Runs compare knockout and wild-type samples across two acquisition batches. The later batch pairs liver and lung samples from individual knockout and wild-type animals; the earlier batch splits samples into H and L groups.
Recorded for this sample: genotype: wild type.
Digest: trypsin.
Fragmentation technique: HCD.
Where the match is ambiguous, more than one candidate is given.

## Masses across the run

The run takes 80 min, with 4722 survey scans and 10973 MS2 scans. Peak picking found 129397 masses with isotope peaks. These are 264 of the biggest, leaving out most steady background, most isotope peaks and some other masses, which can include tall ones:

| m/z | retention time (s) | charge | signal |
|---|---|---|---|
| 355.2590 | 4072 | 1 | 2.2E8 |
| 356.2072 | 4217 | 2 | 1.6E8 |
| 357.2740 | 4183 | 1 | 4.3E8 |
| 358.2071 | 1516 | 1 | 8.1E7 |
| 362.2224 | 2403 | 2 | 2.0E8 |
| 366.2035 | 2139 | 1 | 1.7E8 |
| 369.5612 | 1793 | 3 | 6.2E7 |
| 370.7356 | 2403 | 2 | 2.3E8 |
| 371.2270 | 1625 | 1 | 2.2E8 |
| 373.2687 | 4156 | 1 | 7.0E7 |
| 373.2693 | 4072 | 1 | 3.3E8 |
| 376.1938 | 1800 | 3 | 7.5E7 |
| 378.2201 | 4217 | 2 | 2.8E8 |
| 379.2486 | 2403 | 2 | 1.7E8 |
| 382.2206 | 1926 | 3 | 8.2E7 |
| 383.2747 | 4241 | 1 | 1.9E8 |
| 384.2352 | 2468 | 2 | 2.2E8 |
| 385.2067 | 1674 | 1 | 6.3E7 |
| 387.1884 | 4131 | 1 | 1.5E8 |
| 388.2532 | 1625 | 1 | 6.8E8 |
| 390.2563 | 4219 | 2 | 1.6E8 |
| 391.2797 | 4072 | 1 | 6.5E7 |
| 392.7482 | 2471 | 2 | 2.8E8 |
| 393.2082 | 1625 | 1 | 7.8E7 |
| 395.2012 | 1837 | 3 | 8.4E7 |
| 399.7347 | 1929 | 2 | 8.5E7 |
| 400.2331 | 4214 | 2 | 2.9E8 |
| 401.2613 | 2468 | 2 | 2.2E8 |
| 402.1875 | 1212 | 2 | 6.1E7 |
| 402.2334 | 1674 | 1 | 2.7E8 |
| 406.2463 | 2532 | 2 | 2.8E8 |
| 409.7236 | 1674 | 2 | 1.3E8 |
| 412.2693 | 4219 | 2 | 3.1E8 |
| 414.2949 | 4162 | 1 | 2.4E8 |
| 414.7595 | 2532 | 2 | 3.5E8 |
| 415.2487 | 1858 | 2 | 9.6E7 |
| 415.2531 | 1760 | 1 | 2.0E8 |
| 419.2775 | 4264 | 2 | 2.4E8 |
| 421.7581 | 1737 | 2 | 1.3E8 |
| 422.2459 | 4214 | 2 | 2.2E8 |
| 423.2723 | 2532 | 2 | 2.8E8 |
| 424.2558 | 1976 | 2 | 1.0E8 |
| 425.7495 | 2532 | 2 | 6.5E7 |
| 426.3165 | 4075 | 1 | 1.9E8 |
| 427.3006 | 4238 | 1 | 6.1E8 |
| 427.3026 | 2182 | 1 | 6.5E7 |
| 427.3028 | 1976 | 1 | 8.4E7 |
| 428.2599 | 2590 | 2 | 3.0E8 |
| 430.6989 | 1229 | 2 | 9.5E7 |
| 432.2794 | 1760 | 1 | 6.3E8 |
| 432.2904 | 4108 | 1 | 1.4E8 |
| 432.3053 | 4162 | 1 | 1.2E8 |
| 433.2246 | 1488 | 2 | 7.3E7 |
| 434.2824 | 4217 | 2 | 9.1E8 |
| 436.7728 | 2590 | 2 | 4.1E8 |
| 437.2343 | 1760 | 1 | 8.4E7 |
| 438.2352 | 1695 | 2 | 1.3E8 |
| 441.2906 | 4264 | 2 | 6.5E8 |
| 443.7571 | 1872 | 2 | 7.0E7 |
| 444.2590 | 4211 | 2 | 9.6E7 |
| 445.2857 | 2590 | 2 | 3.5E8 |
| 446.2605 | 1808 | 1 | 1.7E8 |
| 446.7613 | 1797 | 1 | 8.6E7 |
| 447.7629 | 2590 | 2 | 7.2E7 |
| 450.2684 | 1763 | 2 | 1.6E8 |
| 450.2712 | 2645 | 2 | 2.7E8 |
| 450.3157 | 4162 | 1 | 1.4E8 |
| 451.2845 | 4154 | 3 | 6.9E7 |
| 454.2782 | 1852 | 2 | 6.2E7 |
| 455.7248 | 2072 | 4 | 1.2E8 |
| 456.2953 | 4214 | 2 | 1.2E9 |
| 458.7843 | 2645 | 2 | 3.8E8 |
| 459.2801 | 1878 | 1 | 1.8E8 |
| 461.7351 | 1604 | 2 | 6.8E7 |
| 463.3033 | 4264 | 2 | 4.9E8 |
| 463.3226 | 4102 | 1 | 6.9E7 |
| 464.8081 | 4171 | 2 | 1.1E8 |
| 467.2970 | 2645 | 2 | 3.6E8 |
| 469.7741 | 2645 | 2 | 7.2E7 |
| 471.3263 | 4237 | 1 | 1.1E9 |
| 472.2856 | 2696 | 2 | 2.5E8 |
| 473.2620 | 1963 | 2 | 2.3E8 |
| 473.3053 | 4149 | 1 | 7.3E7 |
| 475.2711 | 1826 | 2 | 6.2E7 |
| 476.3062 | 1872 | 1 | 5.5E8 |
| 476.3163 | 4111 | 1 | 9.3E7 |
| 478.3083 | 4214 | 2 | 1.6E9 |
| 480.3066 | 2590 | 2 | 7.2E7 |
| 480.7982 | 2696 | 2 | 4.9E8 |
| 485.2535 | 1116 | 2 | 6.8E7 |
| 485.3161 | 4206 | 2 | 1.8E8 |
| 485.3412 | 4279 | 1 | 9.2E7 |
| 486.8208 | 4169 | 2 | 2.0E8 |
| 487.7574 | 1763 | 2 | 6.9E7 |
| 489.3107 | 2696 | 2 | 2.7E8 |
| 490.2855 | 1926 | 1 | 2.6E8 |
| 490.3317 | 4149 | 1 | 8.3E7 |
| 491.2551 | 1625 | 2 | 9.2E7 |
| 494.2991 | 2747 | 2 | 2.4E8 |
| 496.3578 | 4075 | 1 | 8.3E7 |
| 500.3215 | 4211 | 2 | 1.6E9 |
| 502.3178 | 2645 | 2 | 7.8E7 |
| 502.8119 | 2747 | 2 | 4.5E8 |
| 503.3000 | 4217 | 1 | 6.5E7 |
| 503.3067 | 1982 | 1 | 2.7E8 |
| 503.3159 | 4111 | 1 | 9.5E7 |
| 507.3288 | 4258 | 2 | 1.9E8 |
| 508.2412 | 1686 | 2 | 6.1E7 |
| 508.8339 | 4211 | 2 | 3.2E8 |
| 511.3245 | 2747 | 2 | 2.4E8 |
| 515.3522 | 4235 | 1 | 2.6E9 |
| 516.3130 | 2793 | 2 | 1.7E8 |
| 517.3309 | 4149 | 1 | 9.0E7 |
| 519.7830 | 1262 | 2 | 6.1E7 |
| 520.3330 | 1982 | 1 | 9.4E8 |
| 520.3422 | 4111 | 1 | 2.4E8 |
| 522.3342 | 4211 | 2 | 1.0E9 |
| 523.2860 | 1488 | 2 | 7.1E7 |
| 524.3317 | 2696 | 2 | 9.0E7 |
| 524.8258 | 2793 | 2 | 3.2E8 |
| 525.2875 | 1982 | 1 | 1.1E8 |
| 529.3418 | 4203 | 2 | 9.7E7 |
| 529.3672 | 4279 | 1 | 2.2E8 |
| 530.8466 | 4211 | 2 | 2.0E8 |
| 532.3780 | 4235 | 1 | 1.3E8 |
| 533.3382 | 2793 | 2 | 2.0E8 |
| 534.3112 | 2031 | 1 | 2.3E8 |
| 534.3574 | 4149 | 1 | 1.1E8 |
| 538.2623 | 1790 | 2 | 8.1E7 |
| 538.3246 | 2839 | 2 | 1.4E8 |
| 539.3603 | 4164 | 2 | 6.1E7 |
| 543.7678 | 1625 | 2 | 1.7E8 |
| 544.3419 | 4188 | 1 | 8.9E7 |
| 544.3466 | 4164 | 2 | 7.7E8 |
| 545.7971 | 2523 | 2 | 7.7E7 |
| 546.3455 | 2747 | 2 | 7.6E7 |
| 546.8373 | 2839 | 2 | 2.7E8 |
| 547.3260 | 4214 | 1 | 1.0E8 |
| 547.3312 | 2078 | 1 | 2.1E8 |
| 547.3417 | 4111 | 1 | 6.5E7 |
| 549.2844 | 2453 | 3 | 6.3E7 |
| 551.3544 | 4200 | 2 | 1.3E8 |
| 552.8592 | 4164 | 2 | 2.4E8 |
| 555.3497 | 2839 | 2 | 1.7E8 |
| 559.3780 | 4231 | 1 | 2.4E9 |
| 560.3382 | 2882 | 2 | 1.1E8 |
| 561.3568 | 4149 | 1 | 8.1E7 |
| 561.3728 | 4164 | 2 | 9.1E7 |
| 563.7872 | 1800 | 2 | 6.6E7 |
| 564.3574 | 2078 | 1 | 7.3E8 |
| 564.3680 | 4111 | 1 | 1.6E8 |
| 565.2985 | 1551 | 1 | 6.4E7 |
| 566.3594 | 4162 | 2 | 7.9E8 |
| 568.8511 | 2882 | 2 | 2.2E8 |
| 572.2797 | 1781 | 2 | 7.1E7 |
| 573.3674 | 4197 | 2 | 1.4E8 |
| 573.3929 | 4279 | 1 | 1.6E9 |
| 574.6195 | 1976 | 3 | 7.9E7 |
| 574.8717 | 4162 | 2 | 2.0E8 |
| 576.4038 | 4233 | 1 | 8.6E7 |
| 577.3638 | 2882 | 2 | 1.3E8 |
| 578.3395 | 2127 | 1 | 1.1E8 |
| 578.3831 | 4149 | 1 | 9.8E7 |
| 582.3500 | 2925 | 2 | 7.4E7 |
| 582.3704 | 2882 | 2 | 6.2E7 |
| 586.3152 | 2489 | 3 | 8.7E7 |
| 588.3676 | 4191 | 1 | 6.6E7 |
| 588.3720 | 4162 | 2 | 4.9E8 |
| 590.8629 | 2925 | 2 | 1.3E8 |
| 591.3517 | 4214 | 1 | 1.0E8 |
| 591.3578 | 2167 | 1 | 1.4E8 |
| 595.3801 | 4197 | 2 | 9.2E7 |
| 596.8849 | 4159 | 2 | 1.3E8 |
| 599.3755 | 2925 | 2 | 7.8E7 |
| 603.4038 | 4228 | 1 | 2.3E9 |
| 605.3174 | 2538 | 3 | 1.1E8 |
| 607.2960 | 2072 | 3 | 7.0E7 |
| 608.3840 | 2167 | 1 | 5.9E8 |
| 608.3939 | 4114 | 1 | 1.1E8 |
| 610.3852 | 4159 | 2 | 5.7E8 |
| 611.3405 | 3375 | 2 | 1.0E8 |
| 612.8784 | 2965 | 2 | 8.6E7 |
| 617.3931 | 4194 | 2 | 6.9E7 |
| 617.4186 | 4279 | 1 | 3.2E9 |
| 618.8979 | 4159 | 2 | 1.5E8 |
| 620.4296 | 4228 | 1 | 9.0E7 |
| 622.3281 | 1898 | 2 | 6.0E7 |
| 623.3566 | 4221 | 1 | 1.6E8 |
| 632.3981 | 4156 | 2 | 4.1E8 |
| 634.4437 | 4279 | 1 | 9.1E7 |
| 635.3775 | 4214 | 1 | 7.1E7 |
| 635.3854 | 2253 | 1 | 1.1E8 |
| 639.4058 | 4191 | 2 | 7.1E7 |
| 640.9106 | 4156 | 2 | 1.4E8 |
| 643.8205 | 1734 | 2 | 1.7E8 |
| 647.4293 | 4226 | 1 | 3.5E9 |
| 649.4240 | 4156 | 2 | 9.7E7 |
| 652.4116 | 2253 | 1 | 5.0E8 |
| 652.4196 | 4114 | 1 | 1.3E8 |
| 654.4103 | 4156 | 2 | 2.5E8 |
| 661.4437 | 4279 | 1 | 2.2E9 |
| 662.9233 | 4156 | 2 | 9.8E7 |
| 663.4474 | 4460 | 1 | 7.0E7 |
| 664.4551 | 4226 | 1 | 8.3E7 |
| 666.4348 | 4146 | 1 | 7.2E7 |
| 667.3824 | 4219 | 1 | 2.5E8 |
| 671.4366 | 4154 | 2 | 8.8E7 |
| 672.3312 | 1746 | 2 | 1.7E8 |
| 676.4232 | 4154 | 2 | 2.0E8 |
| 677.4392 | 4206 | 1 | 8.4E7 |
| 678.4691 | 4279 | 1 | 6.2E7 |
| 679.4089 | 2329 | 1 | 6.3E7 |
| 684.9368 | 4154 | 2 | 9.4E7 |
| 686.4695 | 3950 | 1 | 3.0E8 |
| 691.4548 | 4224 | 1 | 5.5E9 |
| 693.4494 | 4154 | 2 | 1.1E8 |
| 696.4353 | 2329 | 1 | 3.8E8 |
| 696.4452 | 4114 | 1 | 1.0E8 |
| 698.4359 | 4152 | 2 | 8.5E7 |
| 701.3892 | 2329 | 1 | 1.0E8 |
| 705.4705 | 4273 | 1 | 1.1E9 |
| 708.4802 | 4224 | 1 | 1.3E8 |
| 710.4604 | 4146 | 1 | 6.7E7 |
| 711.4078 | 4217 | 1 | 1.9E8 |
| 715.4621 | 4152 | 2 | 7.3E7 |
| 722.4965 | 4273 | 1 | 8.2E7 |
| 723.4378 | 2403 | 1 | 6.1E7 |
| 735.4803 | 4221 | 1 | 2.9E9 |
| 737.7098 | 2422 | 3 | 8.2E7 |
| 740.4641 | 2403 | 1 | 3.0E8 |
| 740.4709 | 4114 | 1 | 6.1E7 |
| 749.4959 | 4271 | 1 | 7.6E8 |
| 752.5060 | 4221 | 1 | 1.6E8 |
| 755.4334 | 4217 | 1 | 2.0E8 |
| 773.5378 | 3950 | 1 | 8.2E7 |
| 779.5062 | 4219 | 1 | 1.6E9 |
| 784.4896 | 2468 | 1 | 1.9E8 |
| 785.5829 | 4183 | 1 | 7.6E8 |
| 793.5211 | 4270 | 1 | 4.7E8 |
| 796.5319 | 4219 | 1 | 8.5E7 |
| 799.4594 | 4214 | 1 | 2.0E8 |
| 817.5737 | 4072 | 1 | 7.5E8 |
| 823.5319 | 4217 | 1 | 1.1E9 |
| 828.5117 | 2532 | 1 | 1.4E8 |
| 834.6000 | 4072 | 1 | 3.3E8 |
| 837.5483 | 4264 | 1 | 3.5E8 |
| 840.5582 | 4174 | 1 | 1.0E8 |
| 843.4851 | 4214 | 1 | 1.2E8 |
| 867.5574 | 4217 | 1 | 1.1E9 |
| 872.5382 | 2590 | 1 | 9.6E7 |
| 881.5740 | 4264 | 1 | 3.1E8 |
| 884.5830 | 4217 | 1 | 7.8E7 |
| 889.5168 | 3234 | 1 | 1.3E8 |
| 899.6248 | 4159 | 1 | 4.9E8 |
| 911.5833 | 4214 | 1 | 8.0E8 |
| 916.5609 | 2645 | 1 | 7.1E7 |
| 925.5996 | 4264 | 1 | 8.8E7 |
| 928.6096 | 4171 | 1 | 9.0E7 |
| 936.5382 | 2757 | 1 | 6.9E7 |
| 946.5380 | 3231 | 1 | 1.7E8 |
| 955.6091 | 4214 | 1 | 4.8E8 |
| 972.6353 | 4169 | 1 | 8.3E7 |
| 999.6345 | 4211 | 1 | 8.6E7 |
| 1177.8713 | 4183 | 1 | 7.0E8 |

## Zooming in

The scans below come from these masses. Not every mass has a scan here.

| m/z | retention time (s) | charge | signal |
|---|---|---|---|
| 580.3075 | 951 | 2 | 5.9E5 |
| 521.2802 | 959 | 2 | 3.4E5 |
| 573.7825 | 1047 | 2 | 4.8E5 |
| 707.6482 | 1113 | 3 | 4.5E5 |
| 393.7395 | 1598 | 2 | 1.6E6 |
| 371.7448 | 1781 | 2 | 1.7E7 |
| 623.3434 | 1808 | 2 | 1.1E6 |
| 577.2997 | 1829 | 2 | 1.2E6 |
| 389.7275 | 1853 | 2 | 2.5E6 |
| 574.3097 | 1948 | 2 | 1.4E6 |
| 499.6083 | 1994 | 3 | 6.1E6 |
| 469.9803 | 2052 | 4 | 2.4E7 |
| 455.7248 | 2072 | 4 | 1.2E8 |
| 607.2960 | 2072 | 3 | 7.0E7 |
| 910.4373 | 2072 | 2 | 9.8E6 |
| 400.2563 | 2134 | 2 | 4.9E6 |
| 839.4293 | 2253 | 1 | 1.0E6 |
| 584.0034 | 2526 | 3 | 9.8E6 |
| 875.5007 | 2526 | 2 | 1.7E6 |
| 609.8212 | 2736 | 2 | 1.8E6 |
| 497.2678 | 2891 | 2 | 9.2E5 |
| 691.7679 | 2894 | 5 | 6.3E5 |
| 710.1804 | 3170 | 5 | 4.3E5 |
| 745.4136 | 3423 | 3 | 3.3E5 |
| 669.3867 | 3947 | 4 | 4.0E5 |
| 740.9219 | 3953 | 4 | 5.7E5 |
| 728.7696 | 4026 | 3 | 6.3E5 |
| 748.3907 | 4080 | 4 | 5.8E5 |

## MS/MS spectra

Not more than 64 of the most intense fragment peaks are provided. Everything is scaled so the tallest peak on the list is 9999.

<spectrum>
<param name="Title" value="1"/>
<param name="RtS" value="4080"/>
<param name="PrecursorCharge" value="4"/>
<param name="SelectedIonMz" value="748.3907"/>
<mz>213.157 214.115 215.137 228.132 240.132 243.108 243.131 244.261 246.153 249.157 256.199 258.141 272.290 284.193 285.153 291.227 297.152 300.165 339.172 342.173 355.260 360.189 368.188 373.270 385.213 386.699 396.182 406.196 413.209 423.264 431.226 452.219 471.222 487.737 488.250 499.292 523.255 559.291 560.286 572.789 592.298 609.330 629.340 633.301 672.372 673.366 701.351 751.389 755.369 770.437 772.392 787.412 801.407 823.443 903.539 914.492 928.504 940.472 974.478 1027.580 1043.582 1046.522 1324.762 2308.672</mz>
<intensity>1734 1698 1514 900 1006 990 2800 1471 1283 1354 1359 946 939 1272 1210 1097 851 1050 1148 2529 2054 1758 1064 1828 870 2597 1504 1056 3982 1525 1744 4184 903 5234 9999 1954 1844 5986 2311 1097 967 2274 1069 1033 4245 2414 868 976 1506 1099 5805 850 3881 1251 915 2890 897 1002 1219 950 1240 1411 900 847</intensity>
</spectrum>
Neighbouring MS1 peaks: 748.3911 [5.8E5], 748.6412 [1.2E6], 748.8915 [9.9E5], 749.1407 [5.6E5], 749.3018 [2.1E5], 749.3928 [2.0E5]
Rank 1: [Carbamidomethyl]-VGAGAPVYMAAVLEYLTAEILELAGNAAR (prob. 40%)
Fragment ions: 488.25 y5, 559.29 y6, 772.39 b8, 672.37 y7, 413.21 b5, 801.41 y8, 914.49 y9, 243.13 internal LE, 342.17 b4, 609.33 b7, 360.19 internal PVY, 431.23 y4, 213.16 internal VL, 214.12 b2, 215.14 internal LT, 246.15 y2, 284.19 internal AVL, 974.48 b10, 285.15 b3, 406.20 internal LEY, 300.17 y3-NH3, 633.30 internal PVYMAA, 243.11 internal AGN, 1027.58 y10, 471.22 y5-NH3, 385.21 a5, 297.15 internal AGAP

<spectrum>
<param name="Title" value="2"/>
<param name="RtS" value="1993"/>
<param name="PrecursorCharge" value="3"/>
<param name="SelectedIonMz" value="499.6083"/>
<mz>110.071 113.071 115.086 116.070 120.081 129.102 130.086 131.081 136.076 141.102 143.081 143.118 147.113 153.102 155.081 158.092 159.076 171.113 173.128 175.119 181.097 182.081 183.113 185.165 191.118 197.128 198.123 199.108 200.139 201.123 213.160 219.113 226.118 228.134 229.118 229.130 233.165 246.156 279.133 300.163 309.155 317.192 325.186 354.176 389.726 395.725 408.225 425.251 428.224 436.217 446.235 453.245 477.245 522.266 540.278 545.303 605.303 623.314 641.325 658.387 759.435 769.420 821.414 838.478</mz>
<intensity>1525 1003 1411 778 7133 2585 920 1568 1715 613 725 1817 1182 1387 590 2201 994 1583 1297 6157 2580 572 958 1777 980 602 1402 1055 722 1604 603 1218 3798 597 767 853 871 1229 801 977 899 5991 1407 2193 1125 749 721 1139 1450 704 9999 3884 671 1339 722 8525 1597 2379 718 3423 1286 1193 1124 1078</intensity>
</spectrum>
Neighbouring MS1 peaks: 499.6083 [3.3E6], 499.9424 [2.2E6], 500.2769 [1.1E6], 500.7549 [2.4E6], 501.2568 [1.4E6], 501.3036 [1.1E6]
Rank 1: [Carbamidomethyl]-APQVSTPTLVEAAR (prob. 70%)
Fragment ions: 446.24 y4, 545.30 y5, 175.12 y1, 317.19 y3, 453.25 b4, 226.12 b2, 658.39 y6, 181.10 internal TP-H2O, 623.31 b6-H2O, 158.09 y1-NH3, 354.18 b3, 185.17 internal LV-CO, 201.12 internal VE-CO, 171.11 internal TP-CO, 428.22 y4-H2O, 115.09 internal AA-CO, 325.19 internal PQV, 198.12 a2, 522.27 b5-H2O, 759.44 y7, 246.16 y2, 425.25 a4, 821.41 b8-H2O, 838.48 y8-H2O, 199.11 internal TP, 300.16 y3-NH3, 229.13 y2-NH3, 229.12 internal VE, 143.08 internal AA, 200.14 internal QV-CO, 540.28 b5, 641.33 b6, 436.22 b4-NH3, 213.16 internal LV, 228.13 internal QV

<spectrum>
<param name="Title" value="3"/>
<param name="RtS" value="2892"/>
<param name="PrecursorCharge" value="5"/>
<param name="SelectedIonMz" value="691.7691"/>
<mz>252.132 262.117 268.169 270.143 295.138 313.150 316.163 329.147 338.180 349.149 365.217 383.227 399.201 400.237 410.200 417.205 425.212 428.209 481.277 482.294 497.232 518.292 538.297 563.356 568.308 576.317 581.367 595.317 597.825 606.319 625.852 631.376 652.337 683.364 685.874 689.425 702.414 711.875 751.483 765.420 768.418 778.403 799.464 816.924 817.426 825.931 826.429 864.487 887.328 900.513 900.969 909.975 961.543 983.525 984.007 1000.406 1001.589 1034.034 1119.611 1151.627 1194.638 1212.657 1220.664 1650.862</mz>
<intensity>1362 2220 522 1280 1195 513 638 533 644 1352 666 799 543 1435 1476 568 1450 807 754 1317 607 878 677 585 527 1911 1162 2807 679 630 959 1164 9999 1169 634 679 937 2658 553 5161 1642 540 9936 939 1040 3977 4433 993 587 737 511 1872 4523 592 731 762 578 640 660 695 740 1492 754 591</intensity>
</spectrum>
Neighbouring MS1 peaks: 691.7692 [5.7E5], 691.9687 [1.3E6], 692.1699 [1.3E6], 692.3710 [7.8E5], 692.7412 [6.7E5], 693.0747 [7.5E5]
Rank 1: KRPIH[Carbamidomethyl]LSFDVDGLDPAFTPATGTPVLGGLSYR (prob. 35%); alternatively [Carbamidomethyl]-KRPIHLSFDVDGLDPAFTPATGTPVLGGLSYR (prob. 25%)
Positional isomers that this scan does not fully resolve.
Fragment ions (first sequence): 652.34 y6, 765.42 y7, 961.54 y9, 826.43 b14 2+ isotope, 825.93 b14 2+, 595.32 y5, 711.88 b12 2+, 576.32 b9 2+, 909.98 b16 2+, 768.42 b13 2+, 425.21 y3, 252.13 internal TPA-H2O, 270.14 internal TPA, 683.36 b11 2+, 817.43 b14-H2O 2+ isotope, 864.49 y8, 625.85 b10 2+, 816.92 b14-H2O 2+, 428.21 internal PATGT, 1220.66 y12, 481.28 y9 2+, 1151.63 b9, 689.43 b5, 538.30 y4, 1119.61 y11, 338.18 y2, 1034.03 b18 2+, 316.16 internal PAF, 685.87 y14-H2O 2+, 1650.86 b14, 268.17 b6 3+, 900.97 b16-H2O 2+

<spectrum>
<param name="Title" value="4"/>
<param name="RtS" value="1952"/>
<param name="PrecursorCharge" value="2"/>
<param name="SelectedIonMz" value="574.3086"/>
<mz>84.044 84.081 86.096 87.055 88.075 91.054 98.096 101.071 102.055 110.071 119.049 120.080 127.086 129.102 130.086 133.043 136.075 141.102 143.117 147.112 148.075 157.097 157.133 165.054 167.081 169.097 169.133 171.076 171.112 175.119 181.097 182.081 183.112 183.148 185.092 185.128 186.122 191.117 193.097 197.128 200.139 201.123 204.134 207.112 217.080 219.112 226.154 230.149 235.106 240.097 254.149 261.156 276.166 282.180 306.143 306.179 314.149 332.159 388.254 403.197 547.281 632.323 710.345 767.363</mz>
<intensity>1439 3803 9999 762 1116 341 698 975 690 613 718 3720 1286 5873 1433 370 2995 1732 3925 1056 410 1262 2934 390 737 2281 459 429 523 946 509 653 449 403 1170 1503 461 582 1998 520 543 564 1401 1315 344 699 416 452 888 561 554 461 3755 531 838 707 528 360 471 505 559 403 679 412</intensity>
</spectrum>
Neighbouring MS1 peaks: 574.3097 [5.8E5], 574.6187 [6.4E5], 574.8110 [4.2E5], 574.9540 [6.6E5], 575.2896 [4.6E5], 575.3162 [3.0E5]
Rank 1: [Carbamidomethyl]-VPAIYGVDTR (prob. 45%)
Fragment ions: 86.10 immonium L/I, 129.10 a1, 276.17 y2, 136.08 immonium Y, 157.10 b1, 175.12 y1, 710.35 y6, 547.28 y5, 254.15 b2, 282.18 internal PAI, 226.15 a2

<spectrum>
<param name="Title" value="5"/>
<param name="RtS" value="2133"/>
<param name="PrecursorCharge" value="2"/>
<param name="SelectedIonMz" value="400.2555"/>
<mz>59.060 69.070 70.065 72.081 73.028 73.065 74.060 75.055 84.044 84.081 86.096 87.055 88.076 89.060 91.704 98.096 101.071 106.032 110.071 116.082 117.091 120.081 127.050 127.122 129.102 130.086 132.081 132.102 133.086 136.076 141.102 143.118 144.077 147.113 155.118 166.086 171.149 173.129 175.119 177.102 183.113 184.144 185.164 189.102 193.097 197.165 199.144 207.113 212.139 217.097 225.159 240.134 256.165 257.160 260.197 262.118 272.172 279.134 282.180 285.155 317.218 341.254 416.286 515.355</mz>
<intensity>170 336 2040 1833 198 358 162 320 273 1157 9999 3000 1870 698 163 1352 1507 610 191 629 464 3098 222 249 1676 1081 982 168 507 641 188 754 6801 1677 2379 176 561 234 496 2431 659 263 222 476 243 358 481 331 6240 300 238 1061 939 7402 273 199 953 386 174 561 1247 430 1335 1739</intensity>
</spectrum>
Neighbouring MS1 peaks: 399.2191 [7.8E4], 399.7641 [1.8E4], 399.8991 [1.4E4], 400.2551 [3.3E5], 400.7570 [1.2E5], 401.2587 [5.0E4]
Rank 1: [Carbamidomethyl]-NLVVIGK (prob. 40%)
Fragment ions: 86.10 immonium L/I, 257.16 a2, 144.08 a1, 87.06 immonium N, 72.08 immonium V, 515.36 y5, 147.11 y1, 129.10 y1-H2O, 416.29 y4, 317.22 y3, 84.08 immonium K-NH3, 130.09 y1-NH3, 171.15 internal VV-CO, 285.16 b2, 199.14 internal VV

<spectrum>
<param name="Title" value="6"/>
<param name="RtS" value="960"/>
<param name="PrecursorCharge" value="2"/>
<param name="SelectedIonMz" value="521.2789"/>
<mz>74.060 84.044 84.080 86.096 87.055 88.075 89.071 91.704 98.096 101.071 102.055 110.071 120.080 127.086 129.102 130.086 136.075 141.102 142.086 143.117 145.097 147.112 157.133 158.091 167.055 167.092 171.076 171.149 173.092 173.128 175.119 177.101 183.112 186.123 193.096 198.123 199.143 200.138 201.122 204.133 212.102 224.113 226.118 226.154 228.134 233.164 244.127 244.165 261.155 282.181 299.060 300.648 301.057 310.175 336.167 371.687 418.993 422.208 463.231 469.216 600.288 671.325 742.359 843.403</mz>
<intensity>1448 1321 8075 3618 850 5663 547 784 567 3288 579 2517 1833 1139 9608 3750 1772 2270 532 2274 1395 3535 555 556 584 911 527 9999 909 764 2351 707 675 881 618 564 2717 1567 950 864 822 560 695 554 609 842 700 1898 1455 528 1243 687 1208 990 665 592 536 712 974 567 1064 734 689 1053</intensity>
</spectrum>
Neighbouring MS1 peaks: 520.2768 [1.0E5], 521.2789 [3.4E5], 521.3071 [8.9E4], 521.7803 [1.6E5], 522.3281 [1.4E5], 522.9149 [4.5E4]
Rank 1: VVTAAHC[Carbamidomethyl]GVK (prob. 99%)
Fragment ions: 171.15 a2, 129.10 y1-H2O, 84.08 immonium K-NH3, 130.09 y1-NH3, 147.11 y1, 199.14 b2, 110.07 immonium H, 74.06 immonium T, 600.29 y5, 843.40 y8, 463.23 y4, 671.33 y6, 422.21 y8 2+, 244.13 internal TAA, 226.12 internal TAA-H2O, 742.36 y7, 300.65 y5 2+, 336.17 y6 2+, 371.69 y7 2+, 282.18 b3-H2O

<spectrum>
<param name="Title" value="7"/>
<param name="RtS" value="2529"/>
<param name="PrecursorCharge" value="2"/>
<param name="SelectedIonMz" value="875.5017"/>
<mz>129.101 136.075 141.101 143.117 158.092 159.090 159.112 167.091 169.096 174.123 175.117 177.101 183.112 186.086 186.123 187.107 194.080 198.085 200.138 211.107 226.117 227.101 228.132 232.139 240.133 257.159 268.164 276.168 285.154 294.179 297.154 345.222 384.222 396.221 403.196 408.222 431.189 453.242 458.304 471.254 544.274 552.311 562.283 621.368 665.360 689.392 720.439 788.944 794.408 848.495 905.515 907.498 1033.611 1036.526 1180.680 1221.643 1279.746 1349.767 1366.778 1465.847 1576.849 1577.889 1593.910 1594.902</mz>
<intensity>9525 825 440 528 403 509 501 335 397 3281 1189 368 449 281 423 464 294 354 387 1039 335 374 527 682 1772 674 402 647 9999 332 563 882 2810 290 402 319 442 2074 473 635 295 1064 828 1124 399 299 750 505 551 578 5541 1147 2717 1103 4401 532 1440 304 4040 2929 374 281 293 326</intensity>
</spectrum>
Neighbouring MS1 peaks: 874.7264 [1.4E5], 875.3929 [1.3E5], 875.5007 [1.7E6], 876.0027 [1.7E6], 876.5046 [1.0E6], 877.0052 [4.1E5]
Rank 1: [Carbamidomethyl]-VQVSVFKGQVYILGR (prob. 90%)
Fragment ions: 285.15 b2, 129.10 a1, 905.52 y8, 1180.68 y10, 1366.78 y12, 1465.85 y13, 384.22 b3, 1033.61 y9, 453.24 b4-H2O, 1279.75 y11, 175.12 y1, 621.37 y5, 552.31 b5-H2O, 345.22 y3, 136.08 immonium Y, 720.44 y6, 232.14 y2, 257.16 a2, 276.17 internal FK, 471.25 b4, 848.50 y7, 228.13 internal QV, 788.94 y14-NH3 2+, 159.11 internal VS-CO, 458.30 y4, 187.11 internal VS, 186.12 internal KG, 158.09 y1-NH3, 169.10 internal VS-H2O, 200.14 internal QV-CO, 1594.90 y14 isotope, 1593.91 y14, 186.09 internal GQ

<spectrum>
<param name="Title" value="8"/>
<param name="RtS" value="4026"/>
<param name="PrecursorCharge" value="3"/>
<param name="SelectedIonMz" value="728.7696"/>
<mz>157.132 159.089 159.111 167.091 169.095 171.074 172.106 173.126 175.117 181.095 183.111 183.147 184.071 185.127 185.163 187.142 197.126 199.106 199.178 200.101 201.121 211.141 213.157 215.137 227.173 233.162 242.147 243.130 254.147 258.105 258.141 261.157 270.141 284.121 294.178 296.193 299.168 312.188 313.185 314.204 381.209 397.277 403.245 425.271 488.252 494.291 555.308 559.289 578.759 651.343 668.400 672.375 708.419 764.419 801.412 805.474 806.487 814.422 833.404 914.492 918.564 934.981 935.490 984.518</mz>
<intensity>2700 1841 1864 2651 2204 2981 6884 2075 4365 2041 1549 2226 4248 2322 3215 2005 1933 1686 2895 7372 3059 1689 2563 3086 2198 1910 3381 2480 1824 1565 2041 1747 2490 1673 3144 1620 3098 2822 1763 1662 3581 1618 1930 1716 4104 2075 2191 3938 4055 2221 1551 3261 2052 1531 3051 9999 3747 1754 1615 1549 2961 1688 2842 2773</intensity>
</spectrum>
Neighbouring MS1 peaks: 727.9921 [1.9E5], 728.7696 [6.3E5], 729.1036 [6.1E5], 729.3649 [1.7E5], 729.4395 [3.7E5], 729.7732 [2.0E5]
Rank 1: ALQELLGDITLVIPTLIFSK (prob. 90%)
Fragment ions: 805.47 y7, 806.49 y15-H2O 2+, 381.21 y3, 294.18 internal IPT-H2O, 918.56 y8, 312.19 internal IPT, 157.13 a2, 185.13 b2, 555.31 b5, 494.29 y4, 708.42 y6, 403.25 y7 2+, 313.19 b3, 425.27 internal IPTL, 314.20 internal TLV, 296.19 internal TLV-H2O, 668.40 b6

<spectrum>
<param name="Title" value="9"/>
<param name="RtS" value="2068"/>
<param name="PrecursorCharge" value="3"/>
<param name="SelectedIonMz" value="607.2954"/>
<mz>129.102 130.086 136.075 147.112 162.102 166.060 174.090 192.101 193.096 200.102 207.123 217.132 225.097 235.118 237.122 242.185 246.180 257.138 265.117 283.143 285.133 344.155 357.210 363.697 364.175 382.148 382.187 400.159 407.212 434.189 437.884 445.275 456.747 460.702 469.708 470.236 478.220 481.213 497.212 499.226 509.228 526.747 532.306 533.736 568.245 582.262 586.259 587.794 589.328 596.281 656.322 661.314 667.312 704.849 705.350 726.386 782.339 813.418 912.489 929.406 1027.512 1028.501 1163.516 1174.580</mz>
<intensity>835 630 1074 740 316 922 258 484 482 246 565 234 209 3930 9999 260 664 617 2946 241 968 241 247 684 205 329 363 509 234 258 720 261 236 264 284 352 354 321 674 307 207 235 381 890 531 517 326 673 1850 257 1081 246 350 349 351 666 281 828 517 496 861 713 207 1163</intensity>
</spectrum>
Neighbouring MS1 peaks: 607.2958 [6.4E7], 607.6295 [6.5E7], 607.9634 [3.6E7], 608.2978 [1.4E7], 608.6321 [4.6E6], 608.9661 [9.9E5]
Rank 1: TYFPHFDVSHGSAQVK (prob. 99%)
Fragment ions: 237.12 a2, 235.12 internal PH, 265.12 b2, 589.33 y6, 1174.58 y11, 656.32 y12 2+, 136.08 immonium Y, 285.13 internal HF, 1027.51 y10, 129.10 y1-H2O, 813.42 y8, 147.11 y1, 363.70 y7 2+, 497.21 internal PHFD, 587.79 y11 2+, 726.39 y7, 246.18 y2, 130.09 y1-NH3, 257.14 internal HF-CO, 207.12 internal PH-CO, 912.49 y9, 400.16 internal HFD, 532.31 y5, 382.19 internal FPH, 470.24 y13 3+, 705.35 y13 2+ isotope, 704.85 y13 2+, 499.23 internal HFDV, 445.28 y4, 596.28 internal PHFDV, 357.21 y3-NH3, 200.10 internal AQ, 344.16 internal GSAQ, 456.75 y9 2+, 407.21 y8 2+, 225.10 internal SH

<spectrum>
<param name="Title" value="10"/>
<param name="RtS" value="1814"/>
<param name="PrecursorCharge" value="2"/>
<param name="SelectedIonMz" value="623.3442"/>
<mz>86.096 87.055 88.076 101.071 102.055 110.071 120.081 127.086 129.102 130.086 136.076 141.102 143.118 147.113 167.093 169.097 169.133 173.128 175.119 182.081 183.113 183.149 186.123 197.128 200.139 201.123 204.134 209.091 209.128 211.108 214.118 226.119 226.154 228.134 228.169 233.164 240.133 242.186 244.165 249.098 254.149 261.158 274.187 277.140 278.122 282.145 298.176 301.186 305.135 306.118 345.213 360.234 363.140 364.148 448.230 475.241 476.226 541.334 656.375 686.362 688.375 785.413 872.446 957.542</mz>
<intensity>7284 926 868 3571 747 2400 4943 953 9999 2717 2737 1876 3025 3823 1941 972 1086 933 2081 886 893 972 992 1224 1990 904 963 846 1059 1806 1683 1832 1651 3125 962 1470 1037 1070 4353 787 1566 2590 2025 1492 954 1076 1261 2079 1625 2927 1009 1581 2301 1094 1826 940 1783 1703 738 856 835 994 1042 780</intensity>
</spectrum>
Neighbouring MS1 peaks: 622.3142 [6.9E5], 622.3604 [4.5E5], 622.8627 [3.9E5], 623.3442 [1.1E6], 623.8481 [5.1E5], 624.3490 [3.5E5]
Rank 1: [Carbamidomethyl]-RSELLESLNK (prob. 40%); alternatively RSE[Carbamidomethyl]LLESLNK (prob. 10%)
Positional isomers that this scan does not fully resolve.
Fragment ions (first sequence): 129.10 y1-H2O, 86.10 immonium L/I, 147.11 y1, 130.09 y1-NH3, 261.16 y2, 872.45 b7, 785.41 b6, 87.06 immonium N, 102.06 immonium E, 656.38 b5

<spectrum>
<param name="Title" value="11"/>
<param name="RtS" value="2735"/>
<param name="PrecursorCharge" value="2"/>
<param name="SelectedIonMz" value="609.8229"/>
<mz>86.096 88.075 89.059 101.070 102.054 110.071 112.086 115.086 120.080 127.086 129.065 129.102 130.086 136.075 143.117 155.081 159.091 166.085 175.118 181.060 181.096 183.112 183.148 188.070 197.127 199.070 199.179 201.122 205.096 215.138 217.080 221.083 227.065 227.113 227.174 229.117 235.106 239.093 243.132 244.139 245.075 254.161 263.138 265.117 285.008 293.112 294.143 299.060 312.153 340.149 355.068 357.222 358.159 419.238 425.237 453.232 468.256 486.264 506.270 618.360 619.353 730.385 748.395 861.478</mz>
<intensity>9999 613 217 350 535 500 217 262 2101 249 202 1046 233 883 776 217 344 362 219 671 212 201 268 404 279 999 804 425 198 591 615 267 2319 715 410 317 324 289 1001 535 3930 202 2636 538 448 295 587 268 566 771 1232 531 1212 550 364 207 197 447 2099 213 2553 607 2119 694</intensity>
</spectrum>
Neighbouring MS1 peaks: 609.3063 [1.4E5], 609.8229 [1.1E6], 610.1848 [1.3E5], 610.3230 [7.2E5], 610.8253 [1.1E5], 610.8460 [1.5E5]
Rank 1: EDLLEISRPF (prob. 99%)
Fragment ions: 86.10 immonium L/I, 245.08 b2, 263.14 y2, 619.35 y5, 227.07 b2-H2O, 748.40 y6, 120.08 immonium F, 506.27 y4, 358.16 b3, 243.13 internal LE, 199.18 internal LL-CO, 340.15 b3-H2O, 861.48 y7, 217.08 a2, 730.39 y6-H2O, 215.14 internal LE-CO, 419.24 y3, 102.05 a1, 244.14 internal SR, 357.22 internal ISR, 486.26 internal EISR, 201.12 internal IS, 227.17 internal LL, 166.09 y1, 229.12 internal DL, 112.09 immonium R-NH3, 453.23 b4-H2O, 254.16 internal RP, 183.11 internal IS-H2O

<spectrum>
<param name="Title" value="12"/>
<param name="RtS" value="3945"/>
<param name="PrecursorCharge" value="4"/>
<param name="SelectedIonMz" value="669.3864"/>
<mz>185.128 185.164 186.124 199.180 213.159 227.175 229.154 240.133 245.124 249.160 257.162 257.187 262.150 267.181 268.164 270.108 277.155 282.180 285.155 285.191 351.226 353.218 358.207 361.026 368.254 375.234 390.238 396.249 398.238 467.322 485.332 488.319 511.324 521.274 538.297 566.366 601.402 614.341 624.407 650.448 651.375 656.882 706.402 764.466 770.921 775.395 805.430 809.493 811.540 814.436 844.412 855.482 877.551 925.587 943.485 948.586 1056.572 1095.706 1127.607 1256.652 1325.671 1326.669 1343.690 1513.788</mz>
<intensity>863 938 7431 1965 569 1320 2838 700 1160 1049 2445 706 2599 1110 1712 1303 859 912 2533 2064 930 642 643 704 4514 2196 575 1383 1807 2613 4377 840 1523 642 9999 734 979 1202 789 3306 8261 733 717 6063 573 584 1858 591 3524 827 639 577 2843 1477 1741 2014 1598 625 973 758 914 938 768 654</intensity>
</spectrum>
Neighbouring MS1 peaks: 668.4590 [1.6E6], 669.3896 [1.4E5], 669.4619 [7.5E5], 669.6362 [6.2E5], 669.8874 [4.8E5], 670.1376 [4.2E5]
Rank 1: [Carbamidomethyl]-KVPALKDGDFVLAESVAILLYLSR (prob. 85%)
Fragment ions: 538.30 y4, 651.38 y5, 186.12 b1, 764.47 y6, 877.55 y7, 262.15 y2, 375.23 y3, 285.19 b2, 948.59 y8, 199.18 internal IL-CO, 805.43 b15-H2O 2+, 268.16 b2-NH3, 227.18 internal IL, 614.34 b11 2+, 245.12 y2-NH3, 267.18 b2-H2O, 249.16 internal LY-CO, 185.16 internal VL-CO, 282.18 internal PAL, 185.13 internal AL, 277.16 internal LY, 814.44 b15 2+, 566.37 b5, 706.40 b13 2+, 358.21 y3-NH3, 521.27 y4-NH3, 809.49 b7, 390.24 internal LLY, 770.92 b14 2+, 213.16 internal VL

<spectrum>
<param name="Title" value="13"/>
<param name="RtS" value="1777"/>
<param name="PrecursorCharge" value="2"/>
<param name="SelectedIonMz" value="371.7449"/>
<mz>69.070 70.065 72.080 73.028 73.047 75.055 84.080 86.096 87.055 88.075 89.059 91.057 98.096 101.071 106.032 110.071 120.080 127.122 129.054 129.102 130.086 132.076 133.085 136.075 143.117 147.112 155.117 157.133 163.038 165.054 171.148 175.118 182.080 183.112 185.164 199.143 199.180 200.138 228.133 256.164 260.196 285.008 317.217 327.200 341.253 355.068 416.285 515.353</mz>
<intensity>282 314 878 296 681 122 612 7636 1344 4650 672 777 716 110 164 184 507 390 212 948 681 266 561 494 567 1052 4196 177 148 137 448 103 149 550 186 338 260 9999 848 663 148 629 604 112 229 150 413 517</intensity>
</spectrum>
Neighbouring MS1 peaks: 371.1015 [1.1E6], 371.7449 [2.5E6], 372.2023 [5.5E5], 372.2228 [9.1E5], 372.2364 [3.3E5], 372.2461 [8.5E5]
Rank 1: NLVVIGK (prob. 75%)
Fragment ions: 200.14 a2, 86.10 immonium L/I, 87.06 a1, 147.11 y1, 129.10 y1-H2O, 72.08 immonium V, 228.13 b2, 130.09 y1-NH3, 84.08 immonium K-NH3, 317.22 y3, 515.35 y5, 171.15 internal VV-CO, 416.29 y4, 199.14 internal VV, 327.20 b3

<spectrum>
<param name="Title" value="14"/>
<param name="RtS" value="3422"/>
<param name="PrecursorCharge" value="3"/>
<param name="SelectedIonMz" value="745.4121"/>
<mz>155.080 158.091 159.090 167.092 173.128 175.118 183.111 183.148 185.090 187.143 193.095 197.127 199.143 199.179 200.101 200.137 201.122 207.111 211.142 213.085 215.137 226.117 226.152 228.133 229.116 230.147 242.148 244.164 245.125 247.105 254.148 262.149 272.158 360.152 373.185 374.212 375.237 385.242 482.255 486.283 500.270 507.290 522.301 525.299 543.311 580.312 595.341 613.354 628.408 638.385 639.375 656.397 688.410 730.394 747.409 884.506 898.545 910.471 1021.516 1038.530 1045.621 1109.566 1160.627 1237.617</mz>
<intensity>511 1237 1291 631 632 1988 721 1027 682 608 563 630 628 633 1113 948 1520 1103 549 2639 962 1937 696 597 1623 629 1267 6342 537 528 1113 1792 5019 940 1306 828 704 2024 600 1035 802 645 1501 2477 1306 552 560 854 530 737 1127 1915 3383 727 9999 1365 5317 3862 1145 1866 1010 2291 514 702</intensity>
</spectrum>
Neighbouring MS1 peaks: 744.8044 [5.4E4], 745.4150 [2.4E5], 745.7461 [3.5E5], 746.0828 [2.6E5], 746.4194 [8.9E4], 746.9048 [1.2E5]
Rank 1: [Carbamidomethyl]-TLLTGLLDLQAQYPQFISR (prob. 70%)
Fragment ions: 747.41 y6, 244.16 a2, 272.16 b2, 910.47 y7, 525.30 b5-H2O, 1109.57 y9, 385.24 b3, 175.12 y1, 226.12 internal PQ, 656.40 b6, 1038.53 y8, 262.15 y2, 229.12 internal LD, 201.12 internal IS, 522.30 y4, 884.51 b8, 373.19 internal PQF, 543.31 b5, 242.15 internal LQ, 158.09 y1-NH3, 1021.52 y8-NH3, 200.10 internal QA, 254.15 b2-H2O, 486.28 b4, 215.14 internal LT, 374.21 y6 2+, 638.39 b6-H2O, 183.11 internal IS-H2O, 375.24 y3, 1237.62 y10, 173.13 internal IS-CO, 197.13 internal LT-H2O, 187.14 internal LT-CO, 245.13 y2-NH3

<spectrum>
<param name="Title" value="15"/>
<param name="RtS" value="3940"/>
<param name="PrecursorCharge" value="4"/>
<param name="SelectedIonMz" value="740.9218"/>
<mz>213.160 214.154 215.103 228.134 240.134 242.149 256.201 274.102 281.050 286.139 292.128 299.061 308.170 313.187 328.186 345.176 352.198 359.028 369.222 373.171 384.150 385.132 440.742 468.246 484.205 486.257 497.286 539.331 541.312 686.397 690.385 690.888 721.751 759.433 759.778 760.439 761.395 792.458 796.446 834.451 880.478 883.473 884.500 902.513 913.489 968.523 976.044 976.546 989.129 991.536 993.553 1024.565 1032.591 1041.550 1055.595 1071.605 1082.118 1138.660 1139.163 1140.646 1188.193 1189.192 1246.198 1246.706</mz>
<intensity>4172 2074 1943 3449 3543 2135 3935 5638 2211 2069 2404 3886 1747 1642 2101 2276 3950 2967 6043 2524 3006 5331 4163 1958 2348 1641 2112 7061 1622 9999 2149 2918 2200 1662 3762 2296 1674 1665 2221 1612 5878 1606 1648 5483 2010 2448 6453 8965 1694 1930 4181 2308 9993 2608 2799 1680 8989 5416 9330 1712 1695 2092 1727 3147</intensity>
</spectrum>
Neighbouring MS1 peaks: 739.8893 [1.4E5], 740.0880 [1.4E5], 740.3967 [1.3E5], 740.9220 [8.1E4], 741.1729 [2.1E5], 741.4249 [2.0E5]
Rank 1: ALQSADVIVLFGARLNWILH[Carbamidomethyl]FGLPPR (prob. 90%)
Fragment ions: 686.40 y6, 1032.59 y17 2+, 1139.16 y19 2+ isotope, 1082.12 y18 2+, 976.55 y8-NH3, 539.33 y5, 976.04 y16 2+, 369.22 y3, 880.48 y7, 274.10 internal SAD, 902.51 y15 2+, 1138.66 y19 2+, 993.55 y8, 213.16 internal VI, 440.74 y7 2+, 352.20 y3-NH3, 228.13 internal LN, 373.17 internal SADV, 760.44 y12 2+, 721.75 y18 3+, 242.15 internal LQ, 497.29 y8 2+, 328.19 internal DVI, 214.15 internal LQ-CO, 286.14 internal ADV, 215.10 internal DV, 308.17 internal LH[Carbamidomethyl], 1140.65 b11-NH3, 1188.19 y20 2+, 792.46 y20 3+, 759.43 y19 3+, 313.19 b3

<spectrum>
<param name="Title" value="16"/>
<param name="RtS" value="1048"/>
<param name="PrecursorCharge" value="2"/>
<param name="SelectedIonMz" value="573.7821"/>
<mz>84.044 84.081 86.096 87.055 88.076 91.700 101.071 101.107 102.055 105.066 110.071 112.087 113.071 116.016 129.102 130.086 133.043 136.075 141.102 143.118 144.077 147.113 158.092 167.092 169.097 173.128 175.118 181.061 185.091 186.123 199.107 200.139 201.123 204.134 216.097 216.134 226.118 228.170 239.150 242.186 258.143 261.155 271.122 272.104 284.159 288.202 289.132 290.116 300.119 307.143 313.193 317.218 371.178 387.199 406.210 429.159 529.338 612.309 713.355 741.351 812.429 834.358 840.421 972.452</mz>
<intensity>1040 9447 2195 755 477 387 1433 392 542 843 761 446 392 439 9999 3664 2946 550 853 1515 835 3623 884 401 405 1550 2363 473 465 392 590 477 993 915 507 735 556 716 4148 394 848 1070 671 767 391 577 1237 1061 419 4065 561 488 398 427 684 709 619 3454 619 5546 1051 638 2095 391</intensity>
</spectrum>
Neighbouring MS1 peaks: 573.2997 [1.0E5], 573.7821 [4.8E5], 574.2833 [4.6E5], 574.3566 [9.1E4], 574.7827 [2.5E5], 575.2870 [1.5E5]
Rank 1: [Carbamidomethyl]-VRPSDEVC[Carbamidomethyl]K (prob. 65%)
Fragment ions: 129.10 a1, 84.08 immonium K-NH3, 741.35 b6, 307.14 y2, 130.09 y1-NH3, 147.11 y1, 612.31 b5, 133.04 immonium C(cam), 840.42 b7, 289.13 y2-H2O, 290.12 y2-NH3, 812.43 a7, 84.04 immonium E-H2O, 429.16 internal PSDE, 406.21 y3, 834.36 y7, 713.36 a6, 102.06 immonium E, 185.09 internal PS, 112.09 immonium R-NH3, 300.12 internal PSD, 371.18 b6 2+, 101.11 immonium K, 972.45 y8-H2O

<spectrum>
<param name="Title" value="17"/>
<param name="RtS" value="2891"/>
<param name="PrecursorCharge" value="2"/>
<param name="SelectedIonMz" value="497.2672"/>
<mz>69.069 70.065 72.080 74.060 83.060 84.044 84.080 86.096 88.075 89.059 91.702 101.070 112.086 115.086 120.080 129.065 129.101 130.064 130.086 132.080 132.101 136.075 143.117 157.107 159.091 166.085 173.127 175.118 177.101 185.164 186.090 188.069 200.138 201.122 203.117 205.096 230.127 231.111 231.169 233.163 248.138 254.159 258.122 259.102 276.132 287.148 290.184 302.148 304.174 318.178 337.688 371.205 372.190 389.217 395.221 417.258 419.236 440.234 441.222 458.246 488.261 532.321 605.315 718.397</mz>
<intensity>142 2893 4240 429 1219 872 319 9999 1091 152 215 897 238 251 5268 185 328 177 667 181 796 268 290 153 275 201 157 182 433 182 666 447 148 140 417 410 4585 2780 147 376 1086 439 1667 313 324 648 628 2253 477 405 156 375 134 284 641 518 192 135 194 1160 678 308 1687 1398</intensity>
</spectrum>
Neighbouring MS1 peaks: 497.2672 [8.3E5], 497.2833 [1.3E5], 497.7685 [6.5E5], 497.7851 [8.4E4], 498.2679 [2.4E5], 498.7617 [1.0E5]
Rank 1: no peptide assigned

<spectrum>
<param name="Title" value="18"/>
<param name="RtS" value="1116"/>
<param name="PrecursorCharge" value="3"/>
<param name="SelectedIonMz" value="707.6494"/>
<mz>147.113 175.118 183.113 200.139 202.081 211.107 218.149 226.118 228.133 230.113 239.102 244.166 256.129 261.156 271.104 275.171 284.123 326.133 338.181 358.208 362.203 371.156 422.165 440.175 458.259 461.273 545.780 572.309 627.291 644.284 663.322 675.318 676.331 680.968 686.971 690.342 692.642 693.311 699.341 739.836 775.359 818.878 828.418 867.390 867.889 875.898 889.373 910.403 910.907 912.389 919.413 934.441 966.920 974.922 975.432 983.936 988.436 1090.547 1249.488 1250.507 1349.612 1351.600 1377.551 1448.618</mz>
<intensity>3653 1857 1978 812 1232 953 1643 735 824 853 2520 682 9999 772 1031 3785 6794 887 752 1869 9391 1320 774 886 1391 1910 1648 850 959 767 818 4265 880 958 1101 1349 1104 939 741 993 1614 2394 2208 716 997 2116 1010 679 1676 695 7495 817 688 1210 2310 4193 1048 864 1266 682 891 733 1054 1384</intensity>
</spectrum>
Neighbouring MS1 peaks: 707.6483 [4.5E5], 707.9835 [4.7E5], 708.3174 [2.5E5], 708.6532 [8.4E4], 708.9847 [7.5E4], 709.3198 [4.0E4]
Rank 1: [Carbamidomethyl]-PESNSAEGSDRSEEQVSGAK (prob. 85%)
Fragment ions: 256.13 a2, 362.20 y4, 919.41 y18 2+, 284.12 b2, 675.32 y13 2+, 983.94 y19 2+, 275.17 y3, 147.11 y1, 818.88 y16 2+, 975.43 y19-NH3 2+, 875.90 y17 2+, 461.27 y5, 910.91 y18-NH3 2+, 545.78 y10 2+, 218.15 y2, 775.36 y15 2+, 371.16 b3, 202.08 internal SN, 974.92 y19-H2O 2+, 867.89 y17-NH3 2+ isotope, 739.84 y14 2+, 1349.61 y13, 1090.55 y10, 572.31 y6-NH3, 228.13 internal QV, 934.44 y9, 200.14 y2-H2O, 867.39 y17-NH3 2+, 910.40 y18-H2O 2+

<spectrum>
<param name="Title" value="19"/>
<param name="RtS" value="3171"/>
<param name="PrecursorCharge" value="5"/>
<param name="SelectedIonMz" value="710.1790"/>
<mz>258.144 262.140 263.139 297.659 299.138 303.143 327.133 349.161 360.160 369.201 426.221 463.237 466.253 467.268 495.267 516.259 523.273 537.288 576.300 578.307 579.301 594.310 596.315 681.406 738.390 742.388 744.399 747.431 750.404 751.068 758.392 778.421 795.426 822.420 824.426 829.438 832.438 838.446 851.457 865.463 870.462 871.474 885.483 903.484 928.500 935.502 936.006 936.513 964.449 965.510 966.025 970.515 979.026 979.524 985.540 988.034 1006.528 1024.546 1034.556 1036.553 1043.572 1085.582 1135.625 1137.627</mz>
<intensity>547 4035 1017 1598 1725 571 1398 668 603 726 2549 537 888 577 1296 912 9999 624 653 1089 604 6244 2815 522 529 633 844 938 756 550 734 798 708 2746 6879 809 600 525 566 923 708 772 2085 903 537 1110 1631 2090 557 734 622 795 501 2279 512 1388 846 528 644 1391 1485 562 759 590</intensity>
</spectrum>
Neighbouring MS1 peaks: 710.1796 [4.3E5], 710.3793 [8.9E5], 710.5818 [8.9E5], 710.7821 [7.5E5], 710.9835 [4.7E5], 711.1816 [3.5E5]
Rank 1: no reliable match

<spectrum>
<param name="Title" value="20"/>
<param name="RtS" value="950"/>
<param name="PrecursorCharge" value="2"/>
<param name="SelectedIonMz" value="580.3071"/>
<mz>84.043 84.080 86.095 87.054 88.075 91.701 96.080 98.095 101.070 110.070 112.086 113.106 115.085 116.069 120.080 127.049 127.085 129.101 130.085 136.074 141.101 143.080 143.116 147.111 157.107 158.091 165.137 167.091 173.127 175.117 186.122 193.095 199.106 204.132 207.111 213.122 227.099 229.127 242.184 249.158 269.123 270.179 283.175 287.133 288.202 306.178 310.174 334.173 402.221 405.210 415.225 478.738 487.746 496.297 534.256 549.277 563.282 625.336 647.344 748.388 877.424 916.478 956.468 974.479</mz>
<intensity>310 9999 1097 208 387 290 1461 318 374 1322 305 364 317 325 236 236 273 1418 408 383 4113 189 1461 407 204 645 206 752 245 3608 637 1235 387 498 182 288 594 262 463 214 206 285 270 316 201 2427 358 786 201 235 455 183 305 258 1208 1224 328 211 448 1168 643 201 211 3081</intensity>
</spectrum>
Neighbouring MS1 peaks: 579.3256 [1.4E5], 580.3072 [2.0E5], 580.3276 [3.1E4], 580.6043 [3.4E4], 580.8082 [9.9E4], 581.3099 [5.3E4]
Rank 1: [Carbamidomethyl]-KPETLGSNTR (prob. 80%); alternatively K[Carbamidomethyl]PETLGSNTR (prob. 5%)
Positional isomers that this scan does not fully resolve.
Fragment ions (first sequence): 84.08 immonium K-NH3, 175.12 y1, 974.48 y9, 534.26 y5, 748.39 y7, 86.10 immonium L/I, 158.09 y1-NH3, 877.42 y8, 186.12 b1, 647.34 y6, 84.04 immonium E-H2O, 112.09 immonium R-NH3, 487.75 y9 2+, 283.18 b2, 956.47 y9-H2O, 87.05 immonium N, 157.11 y1-H2O, 478.74 y9-H2O 2+

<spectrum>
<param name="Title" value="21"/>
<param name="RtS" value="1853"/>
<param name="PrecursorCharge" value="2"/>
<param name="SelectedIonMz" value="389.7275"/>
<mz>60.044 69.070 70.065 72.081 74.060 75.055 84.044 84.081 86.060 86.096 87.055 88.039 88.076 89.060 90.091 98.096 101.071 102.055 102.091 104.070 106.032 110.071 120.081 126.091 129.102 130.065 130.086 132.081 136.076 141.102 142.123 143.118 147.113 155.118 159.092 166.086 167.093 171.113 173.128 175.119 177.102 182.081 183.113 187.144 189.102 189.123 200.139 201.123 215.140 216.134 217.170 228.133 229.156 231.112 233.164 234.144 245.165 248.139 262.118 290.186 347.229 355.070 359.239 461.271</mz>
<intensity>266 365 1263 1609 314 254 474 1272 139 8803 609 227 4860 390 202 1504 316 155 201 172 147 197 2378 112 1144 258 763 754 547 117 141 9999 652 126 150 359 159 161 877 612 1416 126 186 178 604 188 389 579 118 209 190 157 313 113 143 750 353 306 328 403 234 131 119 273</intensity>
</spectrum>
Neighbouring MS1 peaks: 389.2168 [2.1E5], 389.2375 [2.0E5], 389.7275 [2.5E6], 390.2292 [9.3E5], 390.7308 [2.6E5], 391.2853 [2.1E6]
Rank 1: VAFNISK (prob. 95%)
Fragment ions: 143.12 a2, 86.10 immonium L/I, 120.08 immonium F, 72.08 immonium V, 84.08 immonium K-NH3, 129.10 y1-H2O, 173.13 internal IS-CO, 130.09 y1-NH3, 234.14 y2, 147.11 y1, 87.06 immonium N, 201.12 internal IS, 290.19 a3, 200.14 internal NI-CO, 262.12 internal FN, 461.27 y4, 60.04 immonium S, 347.23 y3, 216.13 y2-H2O, 183.11 internal IS-H2O, 171.11 b2, 228.13 internal NI

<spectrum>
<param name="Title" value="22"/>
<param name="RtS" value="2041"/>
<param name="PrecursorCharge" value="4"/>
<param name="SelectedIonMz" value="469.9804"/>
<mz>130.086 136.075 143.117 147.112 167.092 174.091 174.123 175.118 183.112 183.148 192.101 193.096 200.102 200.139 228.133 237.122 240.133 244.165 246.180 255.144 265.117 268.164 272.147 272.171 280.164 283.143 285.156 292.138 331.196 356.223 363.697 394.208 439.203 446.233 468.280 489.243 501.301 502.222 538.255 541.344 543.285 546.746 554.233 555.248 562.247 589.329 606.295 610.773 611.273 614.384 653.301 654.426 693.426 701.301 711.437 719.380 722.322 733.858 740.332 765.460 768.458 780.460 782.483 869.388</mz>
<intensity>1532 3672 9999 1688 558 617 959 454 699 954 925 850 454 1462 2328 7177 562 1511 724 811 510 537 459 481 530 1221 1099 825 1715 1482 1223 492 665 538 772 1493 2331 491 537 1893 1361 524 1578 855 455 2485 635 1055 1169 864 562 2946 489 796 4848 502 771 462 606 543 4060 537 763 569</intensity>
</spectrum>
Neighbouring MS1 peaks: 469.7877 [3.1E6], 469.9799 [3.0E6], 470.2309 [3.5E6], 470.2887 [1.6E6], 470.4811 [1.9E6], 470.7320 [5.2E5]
Rank 1: [Carbamidomethyl]-TYFPHFDVSHGSAQVK (prob. 20%); alternatively TYFPH[Carbamidomethyl]FDVSHGSAQVK (prob. 15%)
Positional isomers that this scan does not fully resolve.
Fragment ions (first sequence): 136.08 immonium Y, 589.33 y6, 147.11 y1, 130.09 y1-NH3, 363.70 y7 2+, 246.18 y2

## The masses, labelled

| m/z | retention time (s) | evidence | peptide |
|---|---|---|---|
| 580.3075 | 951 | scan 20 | [Carbamidomethyl]-KPETLGSNTR (site uncertain) |
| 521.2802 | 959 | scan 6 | VVTAAHC[Carbamidomethyl]GVK |
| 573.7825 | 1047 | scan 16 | [Carbamidomethyl]-VRPSDEVC[Carbamidomethyl]K (uncertain) |
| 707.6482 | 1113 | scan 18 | [Carbamidomethyl]-PESNSAEGSDRSEEQVSGAK |
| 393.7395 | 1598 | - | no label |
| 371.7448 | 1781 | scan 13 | NLVVIGK (uncertain) |
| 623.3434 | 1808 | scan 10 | [Carbamidomethyl]-RSELLESLNK (only a guess) |
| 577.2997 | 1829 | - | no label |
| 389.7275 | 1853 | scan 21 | VAFNISK |
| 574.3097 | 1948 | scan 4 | [Carbamidomethyl]-VPAIYGVDTR (only a guess) |
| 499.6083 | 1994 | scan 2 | [Carbamidomethyl]-APQVSTPTLVEAAR (uncertain) |
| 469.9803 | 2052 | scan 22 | [Carbamidomethyl]-TYFPHFDVSHGSAQVK (only a guess) |
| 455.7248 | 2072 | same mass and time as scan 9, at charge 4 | TYFPHFDVSHGSAQVK |
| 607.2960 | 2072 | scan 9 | TYFPHFDVSHGSAQVK |
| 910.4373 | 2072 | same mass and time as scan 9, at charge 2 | TYFPHFDVSHGSAQVK |
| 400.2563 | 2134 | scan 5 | [Carbamidomethyl]-NLVVIGK (only a guess) |
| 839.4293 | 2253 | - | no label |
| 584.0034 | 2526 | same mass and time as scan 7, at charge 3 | [Carbamidomethyl]-VQVSVFKGQVYILGR |
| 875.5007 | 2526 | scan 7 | [Carbamidomethyl]-VQVSVFKGQVYILGR |
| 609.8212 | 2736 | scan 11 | EDLLEISRPF |
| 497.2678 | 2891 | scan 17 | no label |
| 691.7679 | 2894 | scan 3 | KRPIH[Carbamidomethyl]LSFDVDGLDPAFTPATGTPVLGGLSYR (only a guess) |
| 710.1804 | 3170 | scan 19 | no label |
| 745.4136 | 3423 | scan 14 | [Carbamidomethyl]-TLLTGLLDLQAQYPQFISR (uncertain) |
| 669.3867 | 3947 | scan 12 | [Carbamidomethyl]-KVPALKDGDFVLAESVAILLYLSR |
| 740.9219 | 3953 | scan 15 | ALQSADVIVLFGARLNWILH[Carbamidomethyl]FGLPPR |
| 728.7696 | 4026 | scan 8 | ALQELLGDITLVIPTLIFSK |
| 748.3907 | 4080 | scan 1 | [Carbamidomethyl]-VGAGAPVYMAAVLEYLTAEILELAGNAAR (only a guess) |